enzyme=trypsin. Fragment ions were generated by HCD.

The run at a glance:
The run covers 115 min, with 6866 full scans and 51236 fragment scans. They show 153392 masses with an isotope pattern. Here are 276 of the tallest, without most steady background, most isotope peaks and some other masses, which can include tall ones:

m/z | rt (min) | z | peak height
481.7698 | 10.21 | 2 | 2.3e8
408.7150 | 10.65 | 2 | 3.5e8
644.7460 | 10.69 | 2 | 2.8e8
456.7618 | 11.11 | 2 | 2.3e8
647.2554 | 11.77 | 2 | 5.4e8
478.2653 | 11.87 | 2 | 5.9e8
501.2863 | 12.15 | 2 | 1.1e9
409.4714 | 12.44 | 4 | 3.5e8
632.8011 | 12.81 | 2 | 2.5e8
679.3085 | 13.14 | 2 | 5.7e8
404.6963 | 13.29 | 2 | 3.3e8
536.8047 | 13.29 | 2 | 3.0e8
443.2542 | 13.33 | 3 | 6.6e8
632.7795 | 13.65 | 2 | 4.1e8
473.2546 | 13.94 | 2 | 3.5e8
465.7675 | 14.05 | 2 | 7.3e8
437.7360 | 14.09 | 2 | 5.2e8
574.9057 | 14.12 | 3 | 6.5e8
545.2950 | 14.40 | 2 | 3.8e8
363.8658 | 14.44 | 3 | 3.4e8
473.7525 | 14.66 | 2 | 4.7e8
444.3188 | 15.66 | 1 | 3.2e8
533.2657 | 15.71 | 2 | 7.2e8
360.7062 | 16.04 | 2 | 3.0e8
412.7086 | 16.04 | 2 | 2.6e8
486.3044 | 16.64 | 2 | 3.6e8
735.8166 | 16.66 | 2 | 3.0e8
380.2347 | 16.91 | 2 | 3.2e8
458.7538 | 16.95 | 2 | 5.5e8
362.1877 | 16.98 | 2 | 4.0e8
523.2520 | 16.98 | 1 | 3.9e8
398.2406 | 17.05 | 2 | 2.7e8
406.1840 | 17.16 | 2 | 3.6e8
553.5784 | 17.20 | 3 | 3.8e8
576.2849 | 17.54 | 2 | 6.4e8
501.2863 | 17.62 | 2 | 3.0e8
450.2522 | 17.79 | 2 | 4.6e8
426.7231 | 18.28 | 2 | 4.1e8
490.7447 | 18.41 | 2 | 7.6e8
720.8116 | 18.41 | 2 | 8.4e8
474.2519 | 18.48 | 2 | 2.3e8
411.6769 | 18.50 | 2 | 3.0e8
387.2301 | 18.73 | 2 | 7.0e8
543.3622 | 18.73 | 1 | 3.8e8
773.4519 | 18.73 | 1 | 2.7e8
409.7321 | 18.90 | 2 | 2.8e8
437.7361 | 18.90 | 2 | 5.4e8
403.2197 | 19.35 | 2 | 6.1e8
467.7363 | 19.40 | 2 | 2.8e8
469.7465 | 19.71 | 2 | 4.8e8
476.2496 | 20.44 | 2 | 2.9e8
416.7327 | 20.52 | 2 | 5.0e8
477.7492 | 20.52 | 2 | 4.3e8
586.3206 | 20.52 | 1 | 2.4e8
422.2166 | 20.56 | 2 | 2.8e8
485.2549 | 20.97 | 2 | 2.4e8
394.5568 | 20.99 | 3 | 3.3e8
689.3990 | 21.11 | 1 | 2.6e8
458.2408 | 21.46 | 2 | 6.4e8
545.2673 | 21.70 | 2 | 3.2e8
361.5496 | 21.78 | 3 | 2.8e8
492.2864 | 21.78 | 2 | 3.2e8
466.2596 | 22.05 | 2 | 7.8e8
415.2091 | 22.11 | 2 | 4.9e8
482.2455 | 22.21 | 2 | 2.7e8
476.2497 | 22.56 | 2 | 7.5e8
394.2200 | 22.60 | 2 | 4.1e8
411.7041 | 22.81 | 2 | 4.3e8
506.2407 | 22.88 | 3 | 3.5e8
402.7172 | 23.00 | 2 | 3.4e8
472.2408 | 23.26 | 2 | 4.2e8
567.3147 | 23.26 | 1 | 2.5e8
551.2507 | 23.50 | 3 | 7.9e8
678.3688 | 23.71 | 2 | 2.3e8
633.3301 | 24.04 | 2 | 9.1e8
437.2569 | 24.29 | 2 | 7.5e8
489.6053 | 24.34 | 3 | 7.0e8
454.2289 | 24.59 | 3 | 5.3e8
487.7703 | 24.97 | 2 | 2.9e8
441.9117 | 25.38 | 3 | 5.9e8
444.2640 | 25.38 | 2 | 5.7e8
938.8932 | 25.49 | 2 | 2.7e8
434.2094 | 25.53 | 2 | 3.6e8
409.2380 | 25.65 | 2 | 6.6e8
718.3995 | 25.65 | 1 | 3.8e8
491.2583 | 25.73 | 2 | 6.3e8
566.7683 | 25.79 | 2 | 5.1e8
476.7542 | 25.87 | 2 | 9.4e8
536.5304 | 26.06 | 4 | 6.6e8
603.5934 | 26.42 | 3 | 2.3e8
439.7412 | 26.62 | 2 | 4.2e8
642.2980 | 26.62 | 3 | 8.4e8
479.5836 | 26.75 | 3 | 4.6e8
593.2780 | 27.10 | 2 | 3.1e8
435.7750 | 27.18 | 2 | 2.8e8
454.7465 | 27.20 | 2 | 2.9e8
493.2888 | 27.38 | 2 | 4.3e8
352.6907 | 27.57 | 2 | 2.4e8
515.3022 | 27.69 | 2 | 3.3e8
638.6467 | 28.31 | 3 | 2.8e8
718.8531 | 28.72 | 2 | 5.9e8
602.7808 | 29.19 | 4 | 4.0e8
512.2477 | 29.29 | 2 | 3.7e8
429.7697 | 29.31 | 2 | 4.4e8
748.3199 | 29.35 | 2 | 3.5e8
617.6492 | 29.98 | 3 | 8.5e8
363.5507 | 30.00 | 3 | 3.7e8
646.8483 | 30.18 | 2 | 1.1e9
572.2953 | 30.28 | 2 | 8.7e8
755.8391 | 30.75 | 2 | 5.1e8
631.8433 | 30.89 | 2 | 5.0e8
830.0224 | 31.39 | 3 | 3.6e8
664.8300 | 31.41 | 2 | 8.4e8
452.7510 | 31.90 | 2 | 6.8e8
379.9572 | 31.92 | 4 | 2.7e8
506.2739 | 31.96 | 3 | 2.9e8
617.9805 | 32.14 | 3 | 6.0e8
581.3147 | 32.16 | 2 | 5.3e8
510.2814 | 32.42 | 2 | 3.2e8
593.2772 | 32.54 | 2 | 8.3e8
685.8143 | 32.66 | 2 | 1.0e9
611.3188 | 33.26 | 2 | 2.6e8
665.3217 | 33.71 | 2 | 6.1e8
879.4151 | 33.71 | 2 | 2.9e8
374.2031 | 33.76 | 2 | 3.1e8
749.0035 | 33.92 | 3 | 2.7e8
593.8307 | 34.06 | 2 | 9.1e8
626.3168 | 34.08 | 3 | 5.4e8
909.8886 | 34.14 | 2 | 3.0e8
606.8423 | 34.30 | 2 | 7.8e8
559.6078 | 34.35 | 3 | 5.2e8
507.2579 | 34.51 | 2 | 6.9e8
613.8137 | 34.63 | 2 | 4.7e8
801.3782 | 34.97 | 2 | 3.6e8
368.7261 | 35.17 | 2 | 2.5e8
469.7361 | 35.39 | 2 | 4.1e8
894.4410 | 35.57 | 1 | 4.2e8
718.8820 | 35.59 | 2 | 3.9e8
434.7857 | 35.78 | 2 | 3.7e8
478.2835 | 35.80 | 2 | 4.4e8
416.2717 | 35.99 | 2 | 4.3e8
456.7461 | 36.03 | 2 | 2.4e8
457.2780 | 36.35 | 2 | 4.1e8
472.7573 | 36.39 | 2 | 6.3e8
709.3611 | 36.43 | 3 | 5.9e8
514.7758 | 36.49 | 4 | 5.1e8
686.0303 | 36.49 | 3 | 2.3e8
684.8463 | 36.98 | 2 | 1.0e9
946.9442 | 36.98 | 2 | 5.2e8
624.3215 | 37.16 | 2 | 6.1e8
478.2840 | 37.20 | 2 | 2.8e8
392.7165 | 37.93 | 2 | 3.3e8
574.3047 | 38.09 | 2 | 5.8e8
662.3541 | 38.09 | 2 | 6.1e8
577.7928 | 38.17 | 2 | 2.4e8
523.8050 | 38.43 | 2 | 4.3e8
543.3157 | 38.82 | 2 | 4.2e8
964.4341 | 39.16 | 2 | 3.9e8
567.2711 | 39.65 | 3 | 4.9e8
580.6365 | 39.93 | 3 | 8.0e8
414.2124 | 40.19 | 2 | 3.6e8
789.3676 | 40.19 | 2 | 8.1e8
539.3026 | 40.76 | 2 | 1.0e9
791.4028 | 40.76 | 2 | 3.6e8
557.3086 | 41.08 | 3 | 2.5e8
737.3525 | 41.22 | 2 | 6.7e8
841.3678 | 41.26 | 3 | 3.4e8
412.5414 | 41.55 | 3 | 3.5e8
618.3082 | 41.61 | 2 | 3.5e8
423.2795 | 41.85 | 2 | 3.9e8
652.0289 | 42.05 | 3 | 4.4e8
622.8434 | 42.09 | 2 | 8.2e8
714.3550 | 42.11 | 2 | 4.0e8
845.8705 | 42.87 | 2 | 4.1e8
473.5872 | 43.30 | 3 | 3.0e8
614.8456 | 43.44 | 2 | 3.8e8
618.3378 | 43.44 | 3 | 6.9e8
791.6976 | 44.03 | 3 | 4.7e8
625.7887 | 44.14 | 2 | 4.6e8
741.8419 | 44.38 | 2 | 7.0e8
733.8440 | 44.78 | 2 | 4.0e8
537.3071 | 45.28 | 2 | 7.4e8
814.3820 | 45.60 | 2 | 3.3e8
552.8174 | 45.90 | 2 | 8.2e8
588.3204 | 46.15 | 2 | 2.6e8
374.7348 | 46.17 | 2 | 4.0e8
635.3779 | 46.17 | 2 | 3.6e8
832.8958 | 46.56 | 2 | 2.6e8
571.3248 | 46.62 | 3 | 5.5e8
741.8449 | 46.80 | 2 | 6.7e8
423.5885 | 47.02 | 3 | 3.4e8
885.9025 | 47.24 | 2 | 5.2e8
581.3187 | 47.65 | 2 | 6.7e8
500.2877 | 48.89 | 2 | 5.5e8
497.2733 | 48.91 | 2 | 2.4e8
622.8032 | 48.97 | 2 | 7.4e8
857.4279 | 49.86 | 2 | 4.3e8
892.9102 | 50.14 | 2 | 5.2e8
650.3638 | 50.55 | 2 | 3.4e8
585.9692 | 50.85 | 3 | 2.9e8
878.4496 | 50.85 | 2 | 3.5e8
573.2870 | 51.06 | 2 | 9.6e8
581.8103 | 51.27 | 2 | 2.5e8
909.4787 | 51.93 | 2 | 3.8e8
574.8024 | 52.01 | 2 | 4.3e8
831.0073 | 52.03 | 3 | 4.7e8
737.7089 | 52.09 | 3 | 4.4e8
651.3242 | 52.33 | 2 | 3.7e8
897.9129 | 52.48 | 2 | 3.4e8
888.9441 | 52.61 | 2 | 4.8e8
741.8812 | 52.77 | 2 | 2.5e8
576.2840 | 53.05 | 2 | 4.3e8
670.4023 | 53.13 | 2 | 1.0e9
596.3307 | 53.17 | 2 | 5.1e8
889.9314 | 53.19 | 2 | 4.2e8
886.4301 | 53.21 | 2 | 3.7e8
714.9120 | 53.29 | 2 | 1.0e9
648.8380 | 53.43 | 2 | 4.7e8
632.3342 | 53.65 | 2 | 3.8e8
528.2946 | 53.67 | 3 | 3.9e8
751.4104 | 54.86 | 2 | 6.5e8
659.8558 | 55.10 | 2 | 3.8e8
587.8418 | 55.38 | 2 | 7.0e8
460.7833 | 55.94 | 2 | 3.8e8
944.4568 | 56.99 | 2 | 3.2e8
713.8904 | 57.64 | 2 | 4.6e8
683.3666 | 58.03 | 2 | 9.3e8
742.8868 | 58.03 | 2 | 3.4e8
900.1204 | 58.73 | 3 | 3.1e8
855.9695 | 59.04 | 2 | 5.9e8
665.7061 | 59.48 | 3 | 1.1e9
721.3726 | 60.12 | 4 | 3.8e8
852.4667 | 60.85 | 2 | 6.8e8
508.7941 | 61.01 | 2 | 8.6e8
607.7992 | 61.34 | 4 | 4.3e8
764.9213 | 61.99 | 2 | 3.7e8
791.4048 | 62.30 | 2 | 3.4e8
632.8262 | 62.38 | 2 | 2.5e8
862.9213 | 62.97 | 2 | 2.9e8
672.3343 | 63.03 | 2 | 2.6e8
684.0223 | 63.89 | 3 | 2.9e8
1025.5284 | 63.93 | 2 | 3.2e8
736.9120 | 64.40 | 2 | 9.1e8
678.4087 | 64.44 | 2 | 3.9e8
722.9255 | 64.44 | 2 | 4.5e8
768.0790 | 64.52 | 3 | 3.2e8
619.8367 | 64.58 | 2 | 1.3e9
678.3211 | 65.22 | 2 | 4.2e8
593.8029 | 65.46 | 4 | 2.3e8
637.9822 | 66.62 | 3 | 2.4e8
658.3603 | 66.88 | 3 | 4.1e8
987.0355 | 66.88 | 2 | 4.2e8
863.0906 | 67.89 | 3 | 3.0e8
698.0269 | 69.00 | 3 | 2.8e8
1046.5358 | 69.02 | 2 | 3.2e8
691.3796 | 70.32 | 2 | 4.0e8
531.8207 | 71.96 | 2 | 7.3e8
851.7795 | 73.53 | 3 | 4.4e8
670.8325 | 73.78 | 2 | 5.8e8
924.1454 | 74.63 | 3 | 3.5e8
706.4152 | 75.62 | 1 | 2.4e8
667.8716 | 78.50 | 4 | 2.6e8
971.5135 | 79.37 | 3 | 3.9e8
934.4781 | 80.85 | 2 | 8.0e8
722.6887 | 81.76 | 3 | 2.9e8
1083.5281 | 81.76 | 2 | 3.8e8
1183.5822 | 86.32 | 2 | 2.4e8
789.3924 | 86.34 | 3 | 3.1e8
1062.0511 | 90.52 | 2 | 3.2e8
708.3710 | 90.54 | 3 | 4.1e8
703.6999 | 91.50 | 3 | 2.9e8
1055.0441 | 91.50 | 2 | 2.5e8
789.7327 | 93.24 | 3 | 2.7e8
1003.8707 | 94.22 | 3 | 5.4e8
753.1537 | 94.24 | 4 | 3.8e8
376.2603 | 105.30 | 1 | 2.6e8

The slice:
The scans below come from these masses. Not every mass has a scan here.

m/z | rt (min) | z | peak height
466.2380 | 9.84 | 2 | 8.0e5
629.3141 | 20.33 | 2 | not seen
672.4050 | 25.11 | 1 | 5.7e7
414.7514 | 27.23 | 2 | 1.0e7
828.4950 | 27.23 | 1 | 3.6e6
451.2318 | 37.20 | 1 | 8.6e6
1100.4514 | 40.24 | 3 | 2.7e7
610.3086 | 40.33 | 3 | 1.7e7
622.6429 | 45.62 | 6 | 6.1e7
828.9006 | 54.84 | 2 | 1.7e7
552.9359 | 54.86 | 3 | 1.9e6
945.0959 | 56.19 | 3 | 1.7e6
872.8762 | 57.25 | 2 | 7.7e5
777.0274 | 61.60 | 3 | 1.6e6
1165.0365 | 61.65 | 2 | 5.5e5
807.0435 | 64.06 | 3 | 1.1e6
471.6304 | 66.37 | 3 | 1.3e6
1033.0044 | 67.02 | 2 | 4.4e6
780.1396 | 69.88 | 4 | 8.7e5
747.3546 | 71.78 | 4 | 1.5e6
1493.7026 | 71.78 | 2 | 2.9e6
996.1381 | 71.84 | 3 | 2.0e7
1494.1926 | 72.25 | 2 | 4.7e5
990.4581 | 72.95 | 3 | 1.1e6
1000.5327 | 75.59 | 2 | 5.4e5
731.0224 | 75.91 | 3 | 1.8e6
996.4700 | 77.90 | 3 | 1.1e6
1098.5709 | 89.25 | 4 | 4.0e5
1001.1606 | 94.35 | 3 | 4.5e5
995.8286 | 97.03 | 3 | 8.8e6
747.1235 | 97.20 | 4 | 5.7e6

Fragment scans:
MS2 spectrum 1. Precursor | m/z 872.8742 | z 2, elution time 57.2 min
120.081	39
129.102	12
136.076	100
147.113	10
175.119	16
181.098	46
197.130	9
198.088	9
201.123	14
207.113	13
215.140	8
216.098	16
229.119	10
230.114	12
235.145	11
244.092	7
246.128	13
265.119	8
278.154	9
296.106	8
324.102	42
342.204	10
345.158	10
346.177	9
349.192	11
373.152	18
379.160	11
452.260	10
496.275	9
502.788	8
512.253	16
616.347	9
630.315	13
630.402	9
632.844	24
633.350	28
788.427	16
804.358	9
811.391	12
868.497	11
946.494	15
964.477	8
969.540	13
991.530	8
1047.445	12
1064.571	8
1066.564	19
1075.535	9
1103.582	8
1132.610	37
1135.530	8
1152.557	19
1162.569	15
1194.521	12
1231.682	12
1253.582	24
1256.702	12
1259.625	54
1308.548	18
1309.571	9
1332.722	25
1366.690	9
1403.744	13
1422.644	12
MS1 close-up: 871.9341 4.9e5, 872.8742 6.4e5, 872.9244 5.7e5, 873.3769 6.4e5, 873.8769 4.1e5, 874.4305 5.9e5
Assignments: immonium F 120.081, y1-H2O 129.102, immonium Y 136.076, y1 147.113, y2 278.154, a2 296.106, b2 324.102, y3 349.192, y4 512.253, y6 804.358, y8 1047.445, y9 1194.521, y10 1308.548
Best candidate: YC[Carbamidomethyl]INFNEYEYAMK
Estimated probability: 99%

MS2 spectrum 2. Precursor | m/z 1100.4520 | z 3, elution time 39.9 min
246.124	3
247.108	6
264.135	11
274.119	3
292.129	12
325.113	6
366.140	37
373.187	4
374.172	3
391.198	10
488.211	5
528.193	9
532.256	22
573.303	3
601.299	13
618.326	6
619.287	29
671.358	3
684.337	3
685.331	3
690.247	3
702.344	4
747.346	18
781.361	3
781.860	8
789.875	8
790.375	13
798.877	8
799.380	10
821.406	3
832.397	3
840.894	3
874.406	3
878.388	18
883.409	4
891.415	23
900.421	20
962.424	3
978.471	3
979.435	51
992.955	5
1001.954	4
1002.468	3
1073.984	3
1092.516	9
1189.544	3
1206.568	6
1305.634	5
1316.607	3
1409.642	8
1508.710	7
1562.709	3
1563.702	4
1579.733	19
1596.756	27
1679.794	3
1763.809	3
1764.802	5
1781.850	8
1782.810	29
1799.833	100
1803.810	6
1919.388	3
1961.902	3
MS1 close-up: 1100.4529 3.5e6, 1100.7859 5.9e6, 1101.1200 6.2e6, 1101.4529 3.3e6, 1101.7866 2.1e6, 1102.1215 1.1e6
Assignments: none
Best candidate: not identified

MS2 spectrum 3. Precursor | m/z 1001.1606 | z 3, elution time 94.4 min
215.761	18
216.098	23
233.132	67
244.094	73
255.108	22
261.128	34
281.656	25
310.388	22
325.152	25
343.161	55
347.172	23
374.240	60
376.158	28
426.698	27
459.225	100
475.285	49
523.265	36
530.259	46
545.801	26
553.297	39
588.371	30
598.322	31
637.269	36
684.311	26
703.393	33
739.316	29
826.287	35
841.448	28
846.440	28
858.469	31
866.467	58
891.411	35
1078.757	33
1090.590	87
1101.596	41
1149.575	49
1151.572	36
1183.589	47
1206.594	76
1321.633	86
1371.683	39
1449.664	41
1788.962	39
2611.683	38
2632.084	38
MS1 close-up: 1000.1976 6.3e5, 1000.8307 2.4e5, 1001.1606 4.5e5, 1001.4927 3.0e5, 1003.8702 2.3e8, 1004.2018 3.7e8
Assignments: a2 233.132, b2 261.128, b3 376.158, y4-H2O 459.225, b5 637.269, y8 846.440, y11 1101.596, b21^2+ 1149.575, y17 1788.962
Best candidate: M[Oxidation]LDNFPDNLHPMAQFIAAIAALNNESK
Estimated probability: 90%

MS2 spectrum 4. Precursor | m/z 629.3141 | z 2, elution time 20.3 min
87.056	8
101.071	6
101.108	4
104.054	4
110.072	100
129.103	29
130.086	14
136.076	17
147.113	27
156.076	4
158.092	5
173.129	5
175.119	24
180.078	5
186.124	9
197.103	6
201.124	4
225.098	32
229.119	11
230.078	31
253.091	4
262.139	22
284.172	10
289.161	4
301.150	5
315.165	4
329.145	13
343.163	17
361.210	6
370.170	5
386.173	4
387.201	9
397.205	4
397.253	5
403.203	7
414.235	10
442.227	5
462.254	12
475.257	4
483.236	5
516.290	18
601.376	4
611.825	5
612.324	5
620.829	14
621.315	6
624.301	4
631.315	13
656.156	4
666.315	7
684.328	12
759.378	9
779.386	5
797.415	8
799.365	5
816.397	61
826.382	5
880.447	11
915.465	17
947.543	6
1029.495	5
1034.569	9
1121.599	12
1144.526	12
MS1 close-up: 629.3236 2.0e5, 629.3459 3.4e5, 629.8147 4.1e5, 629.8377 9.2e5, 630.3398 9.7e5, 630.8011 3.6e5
Assignments: immonium N 87.056, immonium Q 101.071, y1-NH3 158.092, y1 175.119, a2 201.124, b2 229.119, y2 289.161, a3 315.165, internal N[Deamidated]NV 329.145, b3 343.163, y3-NH3 386.173, y3 403.203, a4 414.235, b4 442.227, y4 516.290, y5 631.315, y6 759.378, y7-NH3 799.365, y7 816.397, y8 915.465, y9 1029.495, y10 1144.526
Best candidate: IN[Deamidated]NVGQDINNR
Estimated probability: 98%

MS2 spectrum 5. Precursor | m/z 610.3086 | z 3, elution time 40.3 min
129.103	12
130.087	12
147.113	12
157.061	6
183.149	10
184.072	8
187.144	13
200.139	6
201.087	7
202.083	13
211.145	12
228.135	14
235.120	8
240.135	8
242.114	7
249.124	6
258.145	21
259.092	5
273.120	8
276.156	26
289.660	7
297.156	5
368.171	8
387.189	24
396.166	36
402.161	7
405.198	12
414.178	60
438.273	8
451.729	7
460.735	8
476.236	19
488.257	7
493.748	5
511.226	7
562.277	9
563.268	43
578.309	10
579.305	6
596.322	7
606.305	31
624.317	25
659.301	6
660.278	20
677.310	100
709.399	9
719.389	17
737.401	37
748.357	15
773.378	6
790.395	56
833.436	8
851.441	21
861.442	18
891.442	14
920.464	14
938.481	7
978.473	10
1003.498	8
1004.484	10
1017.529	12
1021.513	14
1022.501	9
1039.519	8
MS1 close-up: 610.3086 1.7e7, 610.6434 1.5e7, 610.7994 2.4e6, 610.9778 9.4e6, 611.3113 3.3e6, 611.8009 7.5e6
Assignments: y1-H2O 129.103, y1-NH3 130.087, y1 147.113, internal PL-CO 183.149, internal NS-H2O 184.072, internal LN-CO 200.139, internal AE 201.087, internal NS 202.083, internal PL 211.145, internal LN 228.135, internal HP 235.120, a2 249.124, y2-H2O 258.145, internal EE 259.092, internal NSA 273.120, y2 276.156, y3-H2O 387.189, b3-H2O 396.166, internal NSAE 402.161, y3 405.198, b3 414.178, internal PLLN 438.273, b8-H2O^2+ 460.735, y4 476.236, b4 511.226, y5 563.268, a5 596.322, b5-H2O 606.305, b5 624.317, y6-H2O 659.301, y6-NH3 660.278, y6 677.310, a6 709.399, b6-H2O 719.389, b6 737.401, y7 790.395, b7-H2O 833.436, b7 851.441, y8 891.442, b8-H2O 920.464, b8 938.481, y9 978.473, b9-H2O 1021.513, b9-NH3 1022.501, b9 1039.519
Best candidate: EFHPLLNSTLNSAEEK
Estimated probability: 99%

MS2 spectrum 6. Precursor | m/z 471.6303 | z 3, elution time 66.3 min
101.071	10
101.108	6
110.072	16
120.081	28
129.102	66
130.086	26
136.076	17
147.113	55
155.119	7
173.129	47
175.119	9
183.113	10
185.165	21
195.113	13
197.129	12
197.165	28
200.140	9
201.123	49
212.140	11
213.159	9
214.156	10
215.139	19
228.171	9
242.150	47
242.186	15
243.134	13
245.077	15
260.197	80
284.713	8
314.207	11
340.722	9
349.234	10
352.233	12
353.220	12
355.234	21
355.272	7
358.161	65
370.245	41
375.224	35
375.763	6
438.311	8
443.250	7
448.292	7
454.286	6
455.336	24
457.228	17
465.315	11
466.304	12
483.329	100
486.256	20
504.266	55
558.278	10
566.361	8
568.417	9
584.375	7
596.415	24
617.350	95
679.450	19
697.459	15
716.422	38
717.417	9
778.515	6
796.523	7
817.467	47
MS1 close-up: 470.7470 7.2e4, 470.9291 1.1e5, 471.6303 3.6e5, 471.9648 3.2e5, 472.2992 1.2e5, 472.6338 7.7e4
Assignments: immonium Q 101.071, a1 101.108, y1-H2O 129.102, y1-NH3 130.086, y1 147.113, internal TV-CO 173.129, internal TV-H2O 183.113, internal VI-CO 185.165, internal IT-H2O 197.129, internal TV 201.123, internal VI 213.159, internal LQ-CO 214.156, internal IT 215.139, internal LQ 242.150, b2 242.186, internal IE 243.134, internal ED 245.077, y2 260.197, internal ITV 314.207, b6-NH3^2+ 340.722, b6^2+ 349.234, b3-H2O 352.233, b3-NH3 353.220, internal LQI 355.234, internal IED 358.161, b3 370.245, y3 375.224, internal TVIE 443.250, a4 455.336, internal VIED 457.228, b4-H2O 465.315, b4-NH3 466.304, b4 483.329, y4-H2O 486.256, y4 504.266, a5 568.417, b5 596.415, y5 617.350, b6-H2O 679.450, b6 697.459, y6 716.422, b7-H2O 778.515, b7 796.523, y7 817.467
Best candidate: KLQIITVIEDLK
Estimated probability: 99%

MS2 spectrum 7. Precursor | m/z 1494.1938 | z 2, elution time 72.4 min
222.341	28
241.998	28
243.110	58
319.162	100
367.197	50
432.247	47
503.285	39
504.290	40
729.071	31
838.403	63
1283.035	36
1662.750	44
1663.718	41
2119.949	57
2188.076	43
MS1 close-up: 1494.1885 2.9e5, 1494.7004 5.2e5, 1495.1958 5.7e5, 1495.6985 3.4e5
Assignments: b3 243.110, y3 319.162, y4 432.247, y5 503.285, y8 838.403, y16 1662.750
Best candidate: NAGLEPSSIIDEVTGNSNTSYGYDALN[Deamidated]GK
Estimated probability: 55%

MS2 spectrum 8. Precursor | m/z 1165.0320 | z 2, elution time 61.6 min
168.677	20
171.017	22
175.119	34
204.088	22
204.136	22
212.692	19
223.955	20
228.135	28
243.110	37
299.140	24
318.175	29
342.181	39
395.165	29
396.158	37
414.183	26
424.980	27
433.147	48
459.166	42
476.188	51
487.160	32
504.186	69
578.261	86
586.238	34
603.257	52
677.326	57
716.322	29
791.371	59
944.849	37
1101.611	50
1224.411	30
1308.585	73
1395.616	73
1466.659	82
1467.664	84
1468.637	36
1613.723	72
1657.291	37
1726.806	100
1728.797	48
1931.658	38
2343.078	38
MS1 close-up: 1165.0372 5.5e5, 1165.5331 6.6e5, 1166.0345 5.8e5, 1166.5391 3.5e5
Assignments: y2 204.136, internal GAV 228.135, internal NGA 243.110, y3 318.175, b4 433.147, a5 476.188, b5-NH3 487.160, b5 504.186, y5 578.261, b6 603.257, y6 677.326, internal PFENVE 716.322, y7 791.371, y12 1308.585, y13 1395.616, y14 1466.659, y14 isotope 1467.664, y15 1613.723, y16 1726.806
Best candidate: C[Carbamidomethyl]TNGAVLFASGSPFENVEMNGK
Estimated probability: 99%

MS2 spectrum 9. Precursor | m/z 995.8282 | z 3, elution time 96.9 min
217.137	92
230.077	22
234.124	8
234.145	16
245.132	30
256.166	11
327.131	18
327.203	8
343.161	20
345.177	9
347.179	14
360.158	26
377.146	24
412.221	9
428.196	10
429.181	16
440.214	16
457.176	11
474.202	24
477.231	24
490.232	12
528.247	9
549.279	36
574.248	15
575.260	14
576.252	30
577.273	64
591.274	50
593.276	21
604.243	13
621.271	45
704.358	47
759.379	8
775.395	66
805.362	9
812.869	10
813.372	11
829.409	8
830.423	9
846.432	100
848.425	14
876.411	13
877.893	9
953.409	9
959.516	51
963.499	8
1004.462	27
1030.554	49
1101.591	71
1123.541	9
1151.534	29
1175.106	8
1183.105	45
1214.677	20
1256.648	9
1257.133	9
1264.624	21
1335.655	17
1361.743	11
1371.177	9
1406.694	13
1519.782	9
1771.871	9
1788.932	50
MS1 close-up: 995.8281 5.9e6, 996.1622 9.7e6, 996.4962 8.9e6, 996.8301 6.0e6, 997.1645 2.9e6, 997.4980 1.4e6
Against scan 3, the neutral mass is about 16.00 Da lighter. Recurring here: scan 3's y8, y11 and y17. Shifted by that mass: scan 3's b2 to 245.132, b3 to 360.158, b5 to 621.271.
Assignments: a2 217.137, internal DN 230.077, y2 234.145, b2 245.132, internal IAA 256.166, internal PDN 327.131, internal AAIA 327.203, internal LDN 343.161, y3-H2O 345.177, b3 360.158, internal DNF 377.146, internal PMAQ 428.196, internal PDNL 440.214, b4-NH3 457.176, b4 474.202, y4 477.231, internal LDNF 490.232, y5-NH3 574.248, internal PDNLH 577.273, y5 591.274, a5 593.276, b5-NH3 604.243, b5 621.271, y6 704.358, y7 775.395, b14^2+ 812.869, b14^2+ isotope 813.372, y8-NH3 829.409, y8 846.432, b15-NH3^2+ 877.893, y9 959.516, y18^2+ 963.499, y10 1030.554, y11 1101.591, y22^2+ 1183.105, y12 1214.677, y23^2+ 1256.648, y13 1361.743, y25^2+ 1371.177, y17 1788.932
Best candidate: MLDNFPDNLHPMAQFIAAIAALNNESK
Estimated probability: 99%

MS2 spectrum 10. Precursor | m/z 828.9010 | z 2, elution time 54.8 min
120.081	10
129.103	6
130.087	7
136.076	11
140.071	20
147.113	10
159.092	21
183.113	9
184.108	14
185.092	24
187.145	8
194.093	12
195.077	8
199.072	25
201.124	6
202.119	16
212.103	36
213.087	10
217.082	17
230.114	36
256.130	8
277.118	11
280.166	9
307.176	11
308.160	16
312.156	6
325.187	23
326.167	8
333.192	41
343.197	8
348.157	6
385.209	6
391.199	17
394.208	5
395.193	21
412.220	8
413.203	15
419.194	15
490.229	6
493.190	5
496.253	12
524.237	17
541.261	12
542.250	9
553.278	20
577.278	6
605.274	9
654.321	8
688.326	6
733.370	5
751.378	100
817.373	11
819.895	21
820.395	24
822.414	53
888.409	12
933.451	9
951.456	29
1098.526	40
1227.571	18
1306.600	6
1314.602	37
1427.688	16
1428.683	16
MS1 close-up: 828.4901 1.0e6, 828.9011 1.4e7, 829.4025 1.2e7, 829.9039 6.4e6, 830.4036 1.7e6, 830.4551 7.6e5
Assignments: immonium F 120.081, y1-H2O 129.103, y1-NH3 130.087, immonium Y 136.076, y1 147.113, immonium W 159.092, internal LS-H2O 183.113, internal SE-H2O 199.072, internal LS 201.124, a2 202.119, b2-H2O 212.103, b2-NH3 213.087, internal SE 217.082, b2 230.114, internal PTG 256.130, internal EF 277.118, b3-H2O 325.187, b3-NH3 326.167, y2 333.192, b3 343.197, internal FEA 348.157, b4-H2O 412.220, b4-NH3 413.203, internal PTGY 419.194, internal SEFE 493.190, y3 496.253, b5-H2O 541.261, b5-NH3 542.250, y4 553.278, internal PTGYW 605.274, y5 654.321, b6-H2O 688.326, y6-H2O 733.370, y6 751.378, b7-H2O 817.373, precursor-H2O^2+ 819.895, precursor-H2O^2+ isotope 820.395, y7 822.414, b8-H2O 888.409, y8-H2O 933.451, y8 951.456, y9 1098.526, y10 1227.571, b12-H2O 1306.600, y11 1314.602, y12 1427.688, y12 isotope 1428.683
Best candidate: QTLSEFEAPTGYWK
Estimated probability: 99%

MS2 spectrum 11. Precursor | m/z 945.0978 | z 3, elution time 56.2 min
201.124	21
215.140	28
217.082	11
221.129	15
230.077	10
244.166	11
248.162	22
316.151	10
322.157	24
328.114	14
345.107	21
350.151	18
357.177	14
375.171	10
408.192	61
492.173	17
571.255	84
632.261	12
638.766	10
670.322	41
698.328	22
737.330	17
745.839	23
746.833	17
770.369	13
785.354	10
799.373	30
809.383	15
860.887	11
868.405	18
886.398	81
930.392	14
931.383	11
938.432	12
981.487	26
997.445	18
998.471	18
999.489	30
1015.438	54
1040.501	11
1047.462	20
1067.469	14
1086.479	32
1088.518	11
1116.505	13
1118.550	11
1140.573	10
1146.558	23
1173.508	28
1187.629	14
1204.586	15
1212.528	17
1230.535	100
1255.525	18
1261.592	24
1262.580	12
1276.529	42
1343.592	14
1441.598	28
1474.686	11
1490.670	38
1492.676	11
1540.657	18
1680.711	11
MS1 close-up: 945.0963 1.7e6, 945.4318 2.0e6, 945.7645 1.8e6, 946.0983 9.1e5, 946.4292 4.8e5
Assignments: internal SL 201.124, b2 215.140, internal ES 217.082, internal DN 230.077, y2 248.162, internal SEV 316.151, internal DND 345.107, b3 375.171, y3 408.192, internal FDND 492.173, y4 571.255, y5 670.322, b6 698.328, b13-NH3^2+ 737.330, b13^2+ 745.839, b7 799.373, b8-H2O 868.405, b8 886.398, b9-H2O 981.487, y8-H2O 997.445, b9 999.489, y8 1015.438, y9 1086.479, b10 1146.558, y10 1173.508, y11-H2O 1212.528, y11 1230.535, b11 1261.592, y13-NH3 1441.598, b13 1490.670
Best candidate: TLC[Carbamidomethyl]SVHTSLFDNDLGSAESEVYC[Carbamidomethyl]TK
Estimated probability: 99%

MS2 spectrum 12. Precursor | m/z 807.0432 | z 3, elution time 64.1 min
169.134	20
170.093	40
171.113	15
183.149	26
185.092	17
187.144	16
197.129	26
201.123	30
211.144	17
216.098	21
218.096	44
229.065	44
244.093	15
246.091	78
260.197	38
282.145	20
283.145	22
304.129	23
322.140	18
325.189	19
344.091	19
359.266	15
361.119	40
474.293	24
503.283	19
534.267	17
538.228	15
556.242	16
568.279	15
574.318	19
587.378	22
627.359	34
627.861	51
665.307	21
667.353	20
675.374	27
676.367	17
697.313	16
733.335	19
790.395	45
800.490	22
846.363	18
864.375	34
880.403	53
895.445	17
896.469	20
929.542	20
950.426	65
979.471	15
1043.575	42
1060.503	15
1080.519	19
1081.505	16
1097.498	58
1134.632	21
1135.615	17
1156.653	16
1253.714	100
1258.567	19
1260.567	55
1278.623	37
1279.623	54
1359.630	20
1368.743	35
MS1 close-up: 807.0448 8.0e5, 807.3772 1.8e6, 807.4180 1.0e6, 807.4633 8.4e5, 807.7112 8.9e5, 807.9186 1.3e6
Assignments: b2 201.123, y2 260.197, y4 503.283, y5 574.318, y6 675.374, b7 733.335, y7 790.395, b8-H2O 846.363, b8 864.375, y8 950.426, b10 1060.503, y9 1097.498, y10 1260.567, y11 1359.630
Best candidate: LSQSTTDMPVVYFC[Carbamidomethyl]DTANEIK
Estimated probability: 99%

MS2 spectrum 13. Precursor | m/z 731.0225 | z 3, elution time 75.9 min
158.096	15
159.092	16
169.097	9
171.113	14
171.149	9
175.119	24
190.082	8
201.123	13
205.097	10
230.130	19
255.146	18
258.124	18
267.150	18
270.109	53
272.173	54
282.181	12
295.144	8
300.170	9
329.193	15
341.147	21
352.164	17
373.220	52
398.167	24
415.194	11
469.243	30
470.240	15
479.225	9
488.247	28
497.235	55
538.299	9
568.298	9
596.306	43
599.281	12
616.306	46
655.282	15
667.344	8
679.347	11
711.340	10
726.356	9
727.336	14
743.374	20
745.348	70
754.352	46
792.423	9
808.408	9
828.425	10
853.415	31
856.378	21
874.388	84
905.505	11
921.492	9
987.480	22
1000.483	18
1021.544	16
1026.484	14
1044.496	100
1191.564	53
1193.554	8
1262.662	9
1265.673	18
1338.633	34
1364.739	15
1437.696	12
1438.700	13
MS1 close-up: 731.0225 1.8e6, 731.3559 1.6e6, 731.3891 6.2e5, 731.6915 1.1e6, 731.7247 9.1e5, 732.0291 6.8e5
Assignments: immonium W 159.092, internal AP 169.097, internal GL 171.113, y1 175.119, internal FG 205.097, a2 230.130, y2-NH3 255.146, b2 258.124, internal FF-CO 267.150, internal PGD 270.109, y2 272.173, internal FF 295.144, internal APGD 341.147, internal FFG 352.164, y3 373.220, internal PGDAG 398.167, y4-H2O 470.240, y4 488.247, internal PGDAGV 497.235, y5-NH3 599.281, y5 616.306, b7 655.282, a8 726.356, y6-H2O 727.336, y6 745.348, b8 754.352, b9 853.415, y7-H2O 856.378, y7 874.388, y8 987.480, b10 1000.483, y9-H2O 1026.484, y9 1044.496, y10 1191.564, y11 1338.633, y12 1437.696, y12 isotope 1438.700
Best candidate: WAPGDAGVVFFGLEEQDTPR
Estimated probability: 99%

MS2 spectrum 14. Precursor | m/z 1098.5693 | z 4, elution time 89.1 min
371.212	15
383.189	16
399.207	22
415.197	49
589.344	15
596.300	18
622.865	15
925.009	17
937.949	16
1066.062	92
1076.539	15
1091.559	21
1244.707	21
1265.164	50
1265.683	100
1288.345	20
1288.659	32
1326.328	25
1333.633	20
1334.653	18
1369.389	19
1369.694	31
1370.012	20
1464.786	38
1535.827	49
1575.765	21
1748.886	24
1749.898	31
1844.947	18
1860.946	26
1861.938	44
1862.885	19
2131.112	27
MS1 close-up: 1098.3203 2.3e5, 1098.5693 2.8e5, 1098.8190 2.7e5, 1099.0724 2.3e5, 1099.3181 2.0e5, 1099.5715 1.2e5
Assignments: internal LPMG 399.207, b3 415.197, y5 589.344, internal PADVNV 596.300, y11^2+ 622.865, y20^2+ 1066.062, y11 1244.707, y24^2+ 1265.164, y13 1464.786, y14 1535.827, y20 2131.112
Best candidate: WVEIGNSGMFRPEMLLPMGLPADVNVAGYGLSLERPTMIK via the M+2 peak
Estimated probability: 55%

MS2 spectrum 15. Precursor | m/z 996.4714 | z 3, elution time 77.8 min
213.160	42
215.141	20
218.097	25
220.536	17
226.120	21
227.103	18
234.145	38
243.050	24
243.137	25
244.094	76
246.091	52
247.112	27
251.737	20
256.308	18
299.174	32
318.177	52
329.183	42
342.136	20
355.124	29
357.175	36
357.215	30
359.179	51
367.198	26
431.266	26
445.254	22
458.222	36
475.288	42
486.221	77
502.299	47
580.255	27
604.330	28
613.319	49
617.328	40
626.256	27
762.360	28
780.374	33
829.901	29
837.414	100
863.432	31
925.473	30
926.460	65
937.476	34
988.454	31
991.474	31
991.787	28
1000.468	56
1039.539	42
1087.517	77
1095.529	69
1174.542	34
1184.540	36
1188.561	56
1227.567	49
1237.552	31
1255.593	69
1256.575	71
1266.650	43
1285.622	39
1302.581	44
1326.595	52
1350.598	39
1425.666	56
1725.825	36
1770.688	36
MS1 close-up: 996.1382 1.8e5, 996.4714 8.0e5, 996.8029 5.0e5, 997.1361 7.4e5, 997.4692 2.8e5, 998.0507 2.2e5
Assignments: y5-NH3^2+ 243.137, b3 244.094, internal ALN 299.174, y3 318.177, a4 329.183, b4 357.175, y4 431.266, b5 486.221, y5 502.299, internal PSSIID 613.319, y6 617.328, y7 780.374, y8 837.414, y9 1000.468, y10 1087.517, y11 1188.561, b12 1227.567, y12 1302.581
Best candidate: N[Deamidated]AGLEPSSIIDEVTGNSNTSYGYDALNGK
Estimated probability: 95%

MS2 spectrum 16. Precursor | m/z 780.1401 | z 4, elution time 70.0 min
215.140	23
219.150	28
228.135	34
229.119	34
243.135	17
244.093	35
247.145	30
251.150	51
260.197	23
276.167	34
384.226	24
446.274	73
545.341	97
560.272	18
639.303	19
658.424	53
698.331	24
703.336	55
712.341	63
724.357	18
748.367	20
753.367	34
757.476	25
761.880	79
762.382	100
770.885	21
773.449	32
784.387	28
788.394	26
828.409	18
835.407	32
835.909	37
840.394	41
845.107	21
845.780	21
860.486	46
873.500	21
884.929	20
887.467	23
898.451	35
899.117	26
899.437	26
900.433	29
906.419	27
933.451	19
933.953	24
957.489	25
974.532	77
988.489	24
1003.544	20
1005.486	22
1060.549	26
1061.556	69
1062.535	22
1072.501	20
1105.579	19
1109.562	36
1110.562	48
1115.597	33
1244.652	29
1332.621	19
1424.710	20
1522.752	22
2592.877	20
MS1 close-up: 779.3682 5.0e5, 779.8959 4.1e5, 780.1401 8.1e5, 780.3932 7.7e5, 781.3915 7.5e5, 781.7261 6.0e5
Assignments: internal IT 215.140, internal VF-CO 219.150, internal QV 228.135, internal DI 229.119, internal DQ 244.093, internal VF 247.145, b2 251.150, y2 276.167, y4 446.274, y5 545.341, b11-H2O^2+ 639.303, y6 658.424, b12-H2O^2+ 703.336, b12^2+ 712.341, y13^2+ 724.357, b13-NH3^2+ 753.367, b13^2+ 761.880, b13^2+ isotope 762.382, y7 773.449, b14^2+ 835.407, b14^2+ isotope 835.909, y8 860.486, b15^2+ 884.929, b16-H2O^2+ 933.451, b16-NH3^2+ 933.953, y9-NH3 957.489, y9 974.532, b8 988.489, y10 1105.579, y25-H2O^2+ 1424.710, b13 1522.752
Best candidate: LHTWLAEHGYSQVFVDQMNSDIVGITR via the M+1 peak
Estimated probability: 95%

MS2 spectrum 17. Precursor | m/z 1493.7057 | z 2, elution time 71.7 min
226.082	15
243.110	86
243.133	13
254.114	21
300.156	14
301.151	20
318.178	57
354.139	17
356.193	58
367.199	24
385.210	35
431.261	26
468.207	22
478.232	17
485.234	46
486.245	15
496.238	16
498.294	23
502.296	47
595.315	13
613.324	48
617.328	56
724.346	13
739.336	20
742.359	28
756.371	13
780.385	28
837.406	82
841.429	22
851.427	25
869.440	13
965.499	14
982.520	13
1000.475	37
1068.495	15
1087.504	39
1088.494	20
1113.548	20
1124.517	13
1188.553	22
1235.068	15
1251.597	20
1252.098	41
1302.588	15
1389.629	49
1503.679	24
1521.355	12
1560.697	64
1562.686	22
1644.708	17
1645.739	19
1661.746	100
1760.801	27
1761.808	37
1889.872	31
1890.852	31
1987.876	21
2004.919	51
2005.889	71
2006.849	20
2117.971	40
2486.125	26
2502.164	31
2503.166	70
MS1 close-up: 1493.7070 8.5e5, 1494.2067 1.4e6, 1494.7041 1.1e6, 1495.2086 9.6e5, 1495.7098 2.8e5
Relative to scan 15, the neutral mass is about 1.00 Da lighter. Shared peaks include that scan's y5, y6, y7, y8, y9, y10, y11 and y12. Moved by the same mass: that scan's b5 to 485.234.
Assignments: b3-NH3 226.082, b3 243.110, internal LE 243.133, internal GLE 300.156, y3-NH3 301.151, y3 318.178, b4 356.193, internal PSSI 385.210, y4 431.261, b5-NH3 468.207, b5 485.234, internal PSSII 498.294, y5 502.296, y6 617.328, b8-NH3 739.336, y7 780.385, y8 837.406, b9-H2O 851.427, b9 869.440, b10-NH3 965.499, b10 982.520, y9 1000.475, y10 1087.504, y11 1188.553, y24^2+ 1251.597, y24^2+ isotope 1252.098, y12 1302.588, y13 1389.629, y14 1503.679, y15 1560.697, y16-NH3 1644.708, y16 1661.746, y17 1760.801, y17 isotope 1761.808, y18 1889.872, y19-NH3 1987.876, y20 2117.971, y24 2502.164, y24 isotope 2503.166
Best candidate: NAGLEPSSIIDEVTGNSNTSYGYDALNGK
Estimated probability: 99%

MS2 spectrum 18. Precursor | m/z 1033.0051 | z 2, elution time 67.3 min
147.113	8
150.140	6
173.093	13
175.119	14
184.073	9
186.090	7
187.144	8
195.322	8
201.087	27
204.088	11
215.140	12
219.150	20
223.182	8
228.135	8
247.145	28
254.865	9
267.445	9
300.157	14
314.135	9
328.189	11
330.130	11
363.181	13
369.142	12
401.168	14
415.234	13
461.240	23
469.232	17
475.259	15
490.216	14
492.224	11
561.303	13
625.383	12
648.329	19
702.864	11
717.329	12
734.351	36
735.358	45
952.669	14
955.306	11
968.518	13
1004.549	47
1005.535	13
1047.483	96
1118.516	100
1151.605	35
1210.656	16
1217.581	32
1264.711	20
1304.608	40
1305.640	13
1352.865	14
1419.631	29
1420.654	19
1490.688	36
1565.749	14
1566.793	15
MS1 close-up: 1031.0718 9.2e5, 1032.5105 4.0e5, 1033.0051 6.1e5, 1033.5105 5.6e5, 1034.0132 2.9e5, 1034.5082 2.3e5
Assignments: y1 147.113, a2 173.093, b2 201.087, internal EAV 300.157, b3 330.130, b4 401.168, y5 561.303, y6 648.329, y7 735.358, y10 1004.549, b11 1118.516, y11 1151.605, y12 1264.711
Best candidate: AEEAVDDALFGLVSSNSNVK
Estimated probability: 90%
Apparently also in the isolation window: FVVDLADSVAPTDIEEGMR, 2+, precursor 1032.50. Ions: y1 175.119, b2 247.145, y3 363.181, b4 461.240, y4 492.224, y6 734.351, y9 1047.483, y11 1217.581, y14 1490.688

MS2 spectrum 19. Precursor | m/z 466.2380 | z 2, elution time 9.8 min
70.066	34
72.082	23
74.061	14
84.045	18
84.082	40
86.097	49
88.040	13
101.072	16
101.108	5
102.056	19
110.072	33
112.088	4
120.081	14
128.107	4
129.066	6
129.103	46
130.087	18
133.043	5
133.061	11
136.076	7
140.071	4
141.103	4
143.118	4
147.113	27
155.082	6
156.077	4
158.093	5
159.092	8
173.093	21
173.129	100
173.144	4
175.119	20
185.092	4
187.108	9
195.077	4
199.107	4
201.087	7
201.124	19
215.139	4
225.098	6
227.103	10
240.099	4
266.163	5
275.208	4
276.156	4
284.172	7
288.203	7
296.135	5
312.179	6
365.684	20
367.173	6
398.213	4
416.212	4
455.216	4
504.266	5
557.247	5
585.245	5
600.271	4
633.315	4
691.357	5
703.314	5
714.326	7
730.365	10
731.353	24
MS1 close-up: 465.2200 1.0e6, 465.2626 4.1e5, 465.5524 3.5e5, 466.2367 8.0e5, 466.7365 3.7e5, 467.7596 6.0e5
Assignments: immonium V 72.082, a1 74.061, immonium E-H2O 84.045, immonium K-NH3 84.082, immonium K 101.108, immonium E 102.056, immonium H 110.072, immonium F 120.081, y1-H2O 129.103, y1-NH3 130.087, y1 147.113, a2 173.129, b2 201.124, y2-H2O 266.163, y2 284.172, y3 398.213, y6-NH3 714.326, y6 731.353
Best candidate: TVGEFNHK
Estimated probability: 95%

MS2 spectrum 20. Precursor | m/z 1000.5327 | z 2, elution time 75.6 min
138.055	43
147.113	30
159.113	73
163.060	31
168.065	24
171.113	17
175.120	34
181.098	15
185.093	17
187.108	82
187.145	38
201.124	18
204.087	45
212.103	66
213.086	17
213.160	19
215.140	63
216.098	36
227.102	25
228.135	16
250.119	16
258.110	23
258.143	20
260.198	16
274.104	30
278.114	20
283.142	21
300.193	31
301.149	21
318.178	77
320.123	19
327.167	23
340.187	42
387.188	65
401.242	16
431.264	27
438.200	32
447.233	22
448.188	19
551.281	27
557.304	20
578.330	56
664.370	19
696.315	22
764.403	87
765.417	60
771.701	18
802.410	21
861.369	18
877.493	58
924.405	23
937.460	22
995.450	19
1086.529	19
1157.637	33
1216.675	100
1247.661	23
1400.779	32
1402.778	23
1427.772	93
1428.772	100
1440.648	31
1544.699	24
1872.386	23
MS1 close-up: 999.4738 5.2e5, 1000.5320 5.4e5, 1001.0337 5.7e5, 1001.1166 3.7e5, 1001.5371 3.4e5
Assignments: y1 147.113, a2 159.113, b2 187.108, internal TGD 274.104, b3 300.193, y3-NH3 301.149, y3 318.178, internal PEI 340.187, internal ITGD 387.188, b4 401.242, y4 431.264, internal PNPE 438.200, internal PNPEI 551.281, y5 578.330, internal PNPEII 664.370, y6 764.403, y7 877.493, y10 1216.675, y12 1427.772, y12 isotope 1428.772
Best candidate: SVITGDPNPEIIWFINGK
Estimated probability: 99%

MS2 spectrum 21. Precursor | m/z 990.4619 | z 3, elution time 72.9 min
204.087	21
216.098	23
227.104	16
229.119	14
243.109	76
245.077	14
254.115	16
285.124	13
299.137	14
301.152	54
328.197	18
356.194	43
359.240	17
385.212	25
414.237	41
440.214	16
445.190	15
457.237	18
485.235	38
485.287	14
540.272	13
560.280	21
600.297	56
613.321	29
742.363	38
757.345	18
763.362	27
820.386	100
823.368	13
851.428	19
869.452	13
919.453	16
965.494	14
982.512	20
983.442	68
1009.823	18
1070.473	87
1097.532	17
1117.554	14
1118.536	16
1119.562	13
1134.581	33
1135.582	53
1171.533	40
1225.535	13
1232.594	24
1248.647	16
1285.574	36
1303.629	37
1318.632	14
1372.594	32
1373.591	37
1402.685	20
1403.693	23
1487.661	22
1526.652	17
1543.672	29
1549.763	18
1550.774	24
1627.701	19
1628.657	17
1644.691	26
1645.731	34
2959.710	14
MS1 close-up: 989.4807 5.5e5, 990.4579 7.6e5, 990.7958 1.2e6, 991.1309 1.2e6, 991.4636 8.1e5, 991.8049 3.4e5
Against scan 17, this peptide measures about 17.03 Da lighter. Recurring here: scan 17's b3, b4, b5, b9 and b10. Moved by the same mass: that scan's y3 to 301.152, y4 to 414.237, y6 to 600.297, y7 to 763.362, y8 to 820.386.
Assignments: internal NT 216.098, internal EP 227.104, internal ID 229.119, b3 243.109, internal DE 245.077, y3 301.152, a4 328.197, b4 356.194, y4 414.237, internal DEVT 445.190, b5 485.235, y6 600.297, internal PSSIID 613.321, y7 763.362, y8 820.386, b9-H2O 851.428, b9 869.452, b10-NH3 965.494, b10 982.512, y9 983.442, y10 1070.473, b11 1097.532, y11 1171.533, y12 1285.574, y13 1372.594, y13 isotope 1373.591, y15-NH3 1526.652, y15 1543.672, y16-NH3 1627.701, y16 1644.691
Best candidate: NAGLEPSSIIDEVTGNSNTSYGYDALN[Ammonia-loss]GK
Estimated probability: 75%

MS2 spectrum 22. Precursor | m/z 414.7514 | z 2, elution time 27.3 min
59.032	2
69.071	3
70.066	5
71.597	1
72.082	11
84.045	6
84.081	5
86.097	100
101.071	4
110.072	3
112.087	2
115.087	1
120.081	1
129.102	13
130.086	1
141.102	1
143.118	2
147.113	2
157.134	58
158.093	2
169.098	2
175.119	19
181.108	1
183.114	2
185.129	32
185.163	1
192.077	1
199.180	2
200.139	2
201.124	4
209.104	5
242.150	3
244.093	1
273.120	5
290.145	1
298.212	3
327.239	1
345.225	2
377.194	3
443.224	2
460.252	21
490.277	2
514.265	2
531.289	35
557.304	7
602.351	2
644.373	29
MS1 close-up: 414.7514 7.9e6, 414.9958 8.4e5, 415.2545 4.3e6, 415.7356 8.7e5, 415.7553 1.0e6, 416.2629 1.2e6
Assignments: immonium L/I 86.097, immonium R-NH3 112.087, a2 157.134, y1-NH3 158.093, y1 175.119, b2 185.129, internal IAG 242.150, y2-NH3 273.120, y2 290.145, b3 298.212, y4-NH3 443.224, y4 460.252, y5-NH3 514.265, y5 531.289, y6 644.373
Best candidate: AIIAGIDR
Estimated probability: 98%

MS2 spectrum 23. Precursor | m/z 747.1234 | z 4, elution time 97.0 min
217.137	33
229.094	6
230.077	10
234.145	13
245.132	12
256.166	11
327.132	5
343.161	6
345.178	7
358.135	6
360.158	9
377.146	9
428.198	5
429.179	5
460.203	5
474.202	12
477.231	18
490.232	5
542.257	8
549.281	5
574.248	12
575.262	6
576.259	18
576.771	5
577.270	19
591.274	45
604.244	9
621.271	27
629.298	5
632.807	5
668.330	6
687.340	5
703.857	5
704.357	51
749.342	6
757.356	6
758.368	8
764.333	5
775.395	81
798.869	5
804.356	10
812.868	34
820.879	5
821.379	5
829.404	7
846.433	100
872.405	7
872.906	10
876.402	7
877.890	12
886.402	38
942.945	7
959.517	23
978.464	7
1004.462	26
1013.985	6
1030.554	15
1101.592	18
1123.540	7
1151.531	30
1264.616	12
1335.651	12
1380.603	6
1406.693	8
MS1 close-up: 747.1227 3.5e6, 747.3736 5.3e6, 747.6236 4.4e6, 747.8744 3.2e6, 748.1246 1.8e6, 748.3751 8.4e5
The same neutral mass as scan 9, at another charge and at about the same time. The peaks in common include scan 9's y4, y5, y6, y7, y8, y9, y10 and y11.
Assignments: a2 217.137, internal NN 229.094, internal DN 230.077, y2 234.145, b2 245.132, internal IAA 256.166, internal PDN 327.132, internal LDN 343.161, y3-H2O 345.178, internal NNE 358.135, b3 360.158, internal DNF 377.146, internal PMAQ 428.198, y4-NH3 460.203, b4 474.202, y4 477.231, internal LDNF 490.232, y5-NH3 574.248, internal PMAQF 575.262, internal PDNLH 577.270, y5 591.274, b5-NH3 604.244, b5 621.271, y6 704.357, y7-NH3 758.368, y7 775.395, b14-NH3^2+ 804.356, b14^2+ 812.868, y8-NH3 829.404, y8 846.433, b15-NH3^2+ 877.890, b15^2+ 886.402, b16^2+ 942.945, y9 959.517, b17^2+ 978.464, b18^2+ 1013.985, y10 1030.554, y11 1101.592
Best candidate: MLDNFPDNLHPMAQFIAAIAALNNESK
Estimated probability: 99%

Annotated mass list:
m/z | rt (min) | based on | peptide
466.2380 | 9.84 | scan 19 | TVGEFNHK
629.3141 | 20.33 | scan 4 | IN[Deamidated]NVGQDINNR
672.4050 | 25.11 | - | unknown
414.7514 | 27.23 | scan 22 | AIIAGIDR
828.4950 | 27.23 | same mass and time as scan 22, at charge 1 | AIIAGIDR
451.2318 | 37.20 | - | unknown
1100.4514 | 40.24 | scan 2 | unknown
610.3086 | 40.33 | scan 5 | EFHPLLNSTLNSAEEK
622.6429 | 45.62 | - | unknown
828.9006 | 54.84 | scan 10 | QTLSEFEAPTGYWK
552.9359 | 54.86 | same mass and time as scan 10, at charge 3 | QTLSEFEAPTGYWK
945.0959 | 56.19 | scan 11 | TLC[Carbamidomethyl]SVHTSLFDNDLGSAESEVYC[Carbamidomethyl]TK
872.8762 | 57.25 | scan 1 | YC[Carbamidomethyl]INFNEYEYAMK
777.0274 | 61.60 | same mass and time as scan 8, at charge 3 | C[Carbamidomethyl]TNGAVLFASGSPFENVEMNGK
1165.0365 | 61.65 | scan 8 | C[Carbamidomethyl]TNGAVLFASGSPFENVEMNGK
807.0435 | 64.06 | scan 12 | LSQSTTDMPVVYFC[Carbamidomethyl]DTANEIK
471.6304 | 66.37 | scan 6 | KLQIITVIEDLK
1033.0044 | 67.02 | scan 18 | AEEAVDDALFGLVSSNSNVK
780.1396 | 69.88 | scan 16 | LHTWLAEHGYSQVFVDQMNSDIVGITR via the M+1 peak
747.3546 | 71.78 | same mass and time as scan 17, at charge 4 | NAGLEPSSIIDEVTGNSNTSYGYDALNGK
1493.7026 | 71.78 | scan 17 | NAGLEPSSIIDEVTGNSNTSYGYDALNGK
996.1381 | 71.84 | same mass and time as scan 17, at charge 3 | NAGLEPSSIIDEVTGNSNTSYGYDALNGK
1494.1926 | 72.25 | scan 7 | NAGLEPSSIIDEVTGNSNTSYGYDALN[Deamidated]GK (uncertain)
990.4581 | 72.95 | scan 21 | NAGLEPSSIIDEVTGNSNTSYGYDALN[Ammonia-loss]GK (uncertain)
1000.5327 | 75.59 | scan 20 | SVITGDPNPEIIWFINGK
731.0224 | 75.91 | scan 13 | WAPGDAGVVFFGLEEQDTPR
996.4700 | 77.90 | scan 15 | N[Deamidated]AGLEPSSIIDEVTGNSNTSYGYDALNGK
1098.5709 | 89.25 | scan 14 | WVEIGNSGMFRPEMLLPMGLPADVNVAGYGLSLERPTMIK via the M+2 peak (uncertain)
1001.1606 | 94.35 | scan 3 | M[Oxidation]LDNFPDNLHPMAQFIAAIAALNNESK
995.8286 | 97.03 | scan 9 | MLDNFPDNLHPMAQFIAAIAALNNESK
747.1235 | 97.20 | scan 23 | MLDNFPDNLHPMAQFIAAIAALNNESK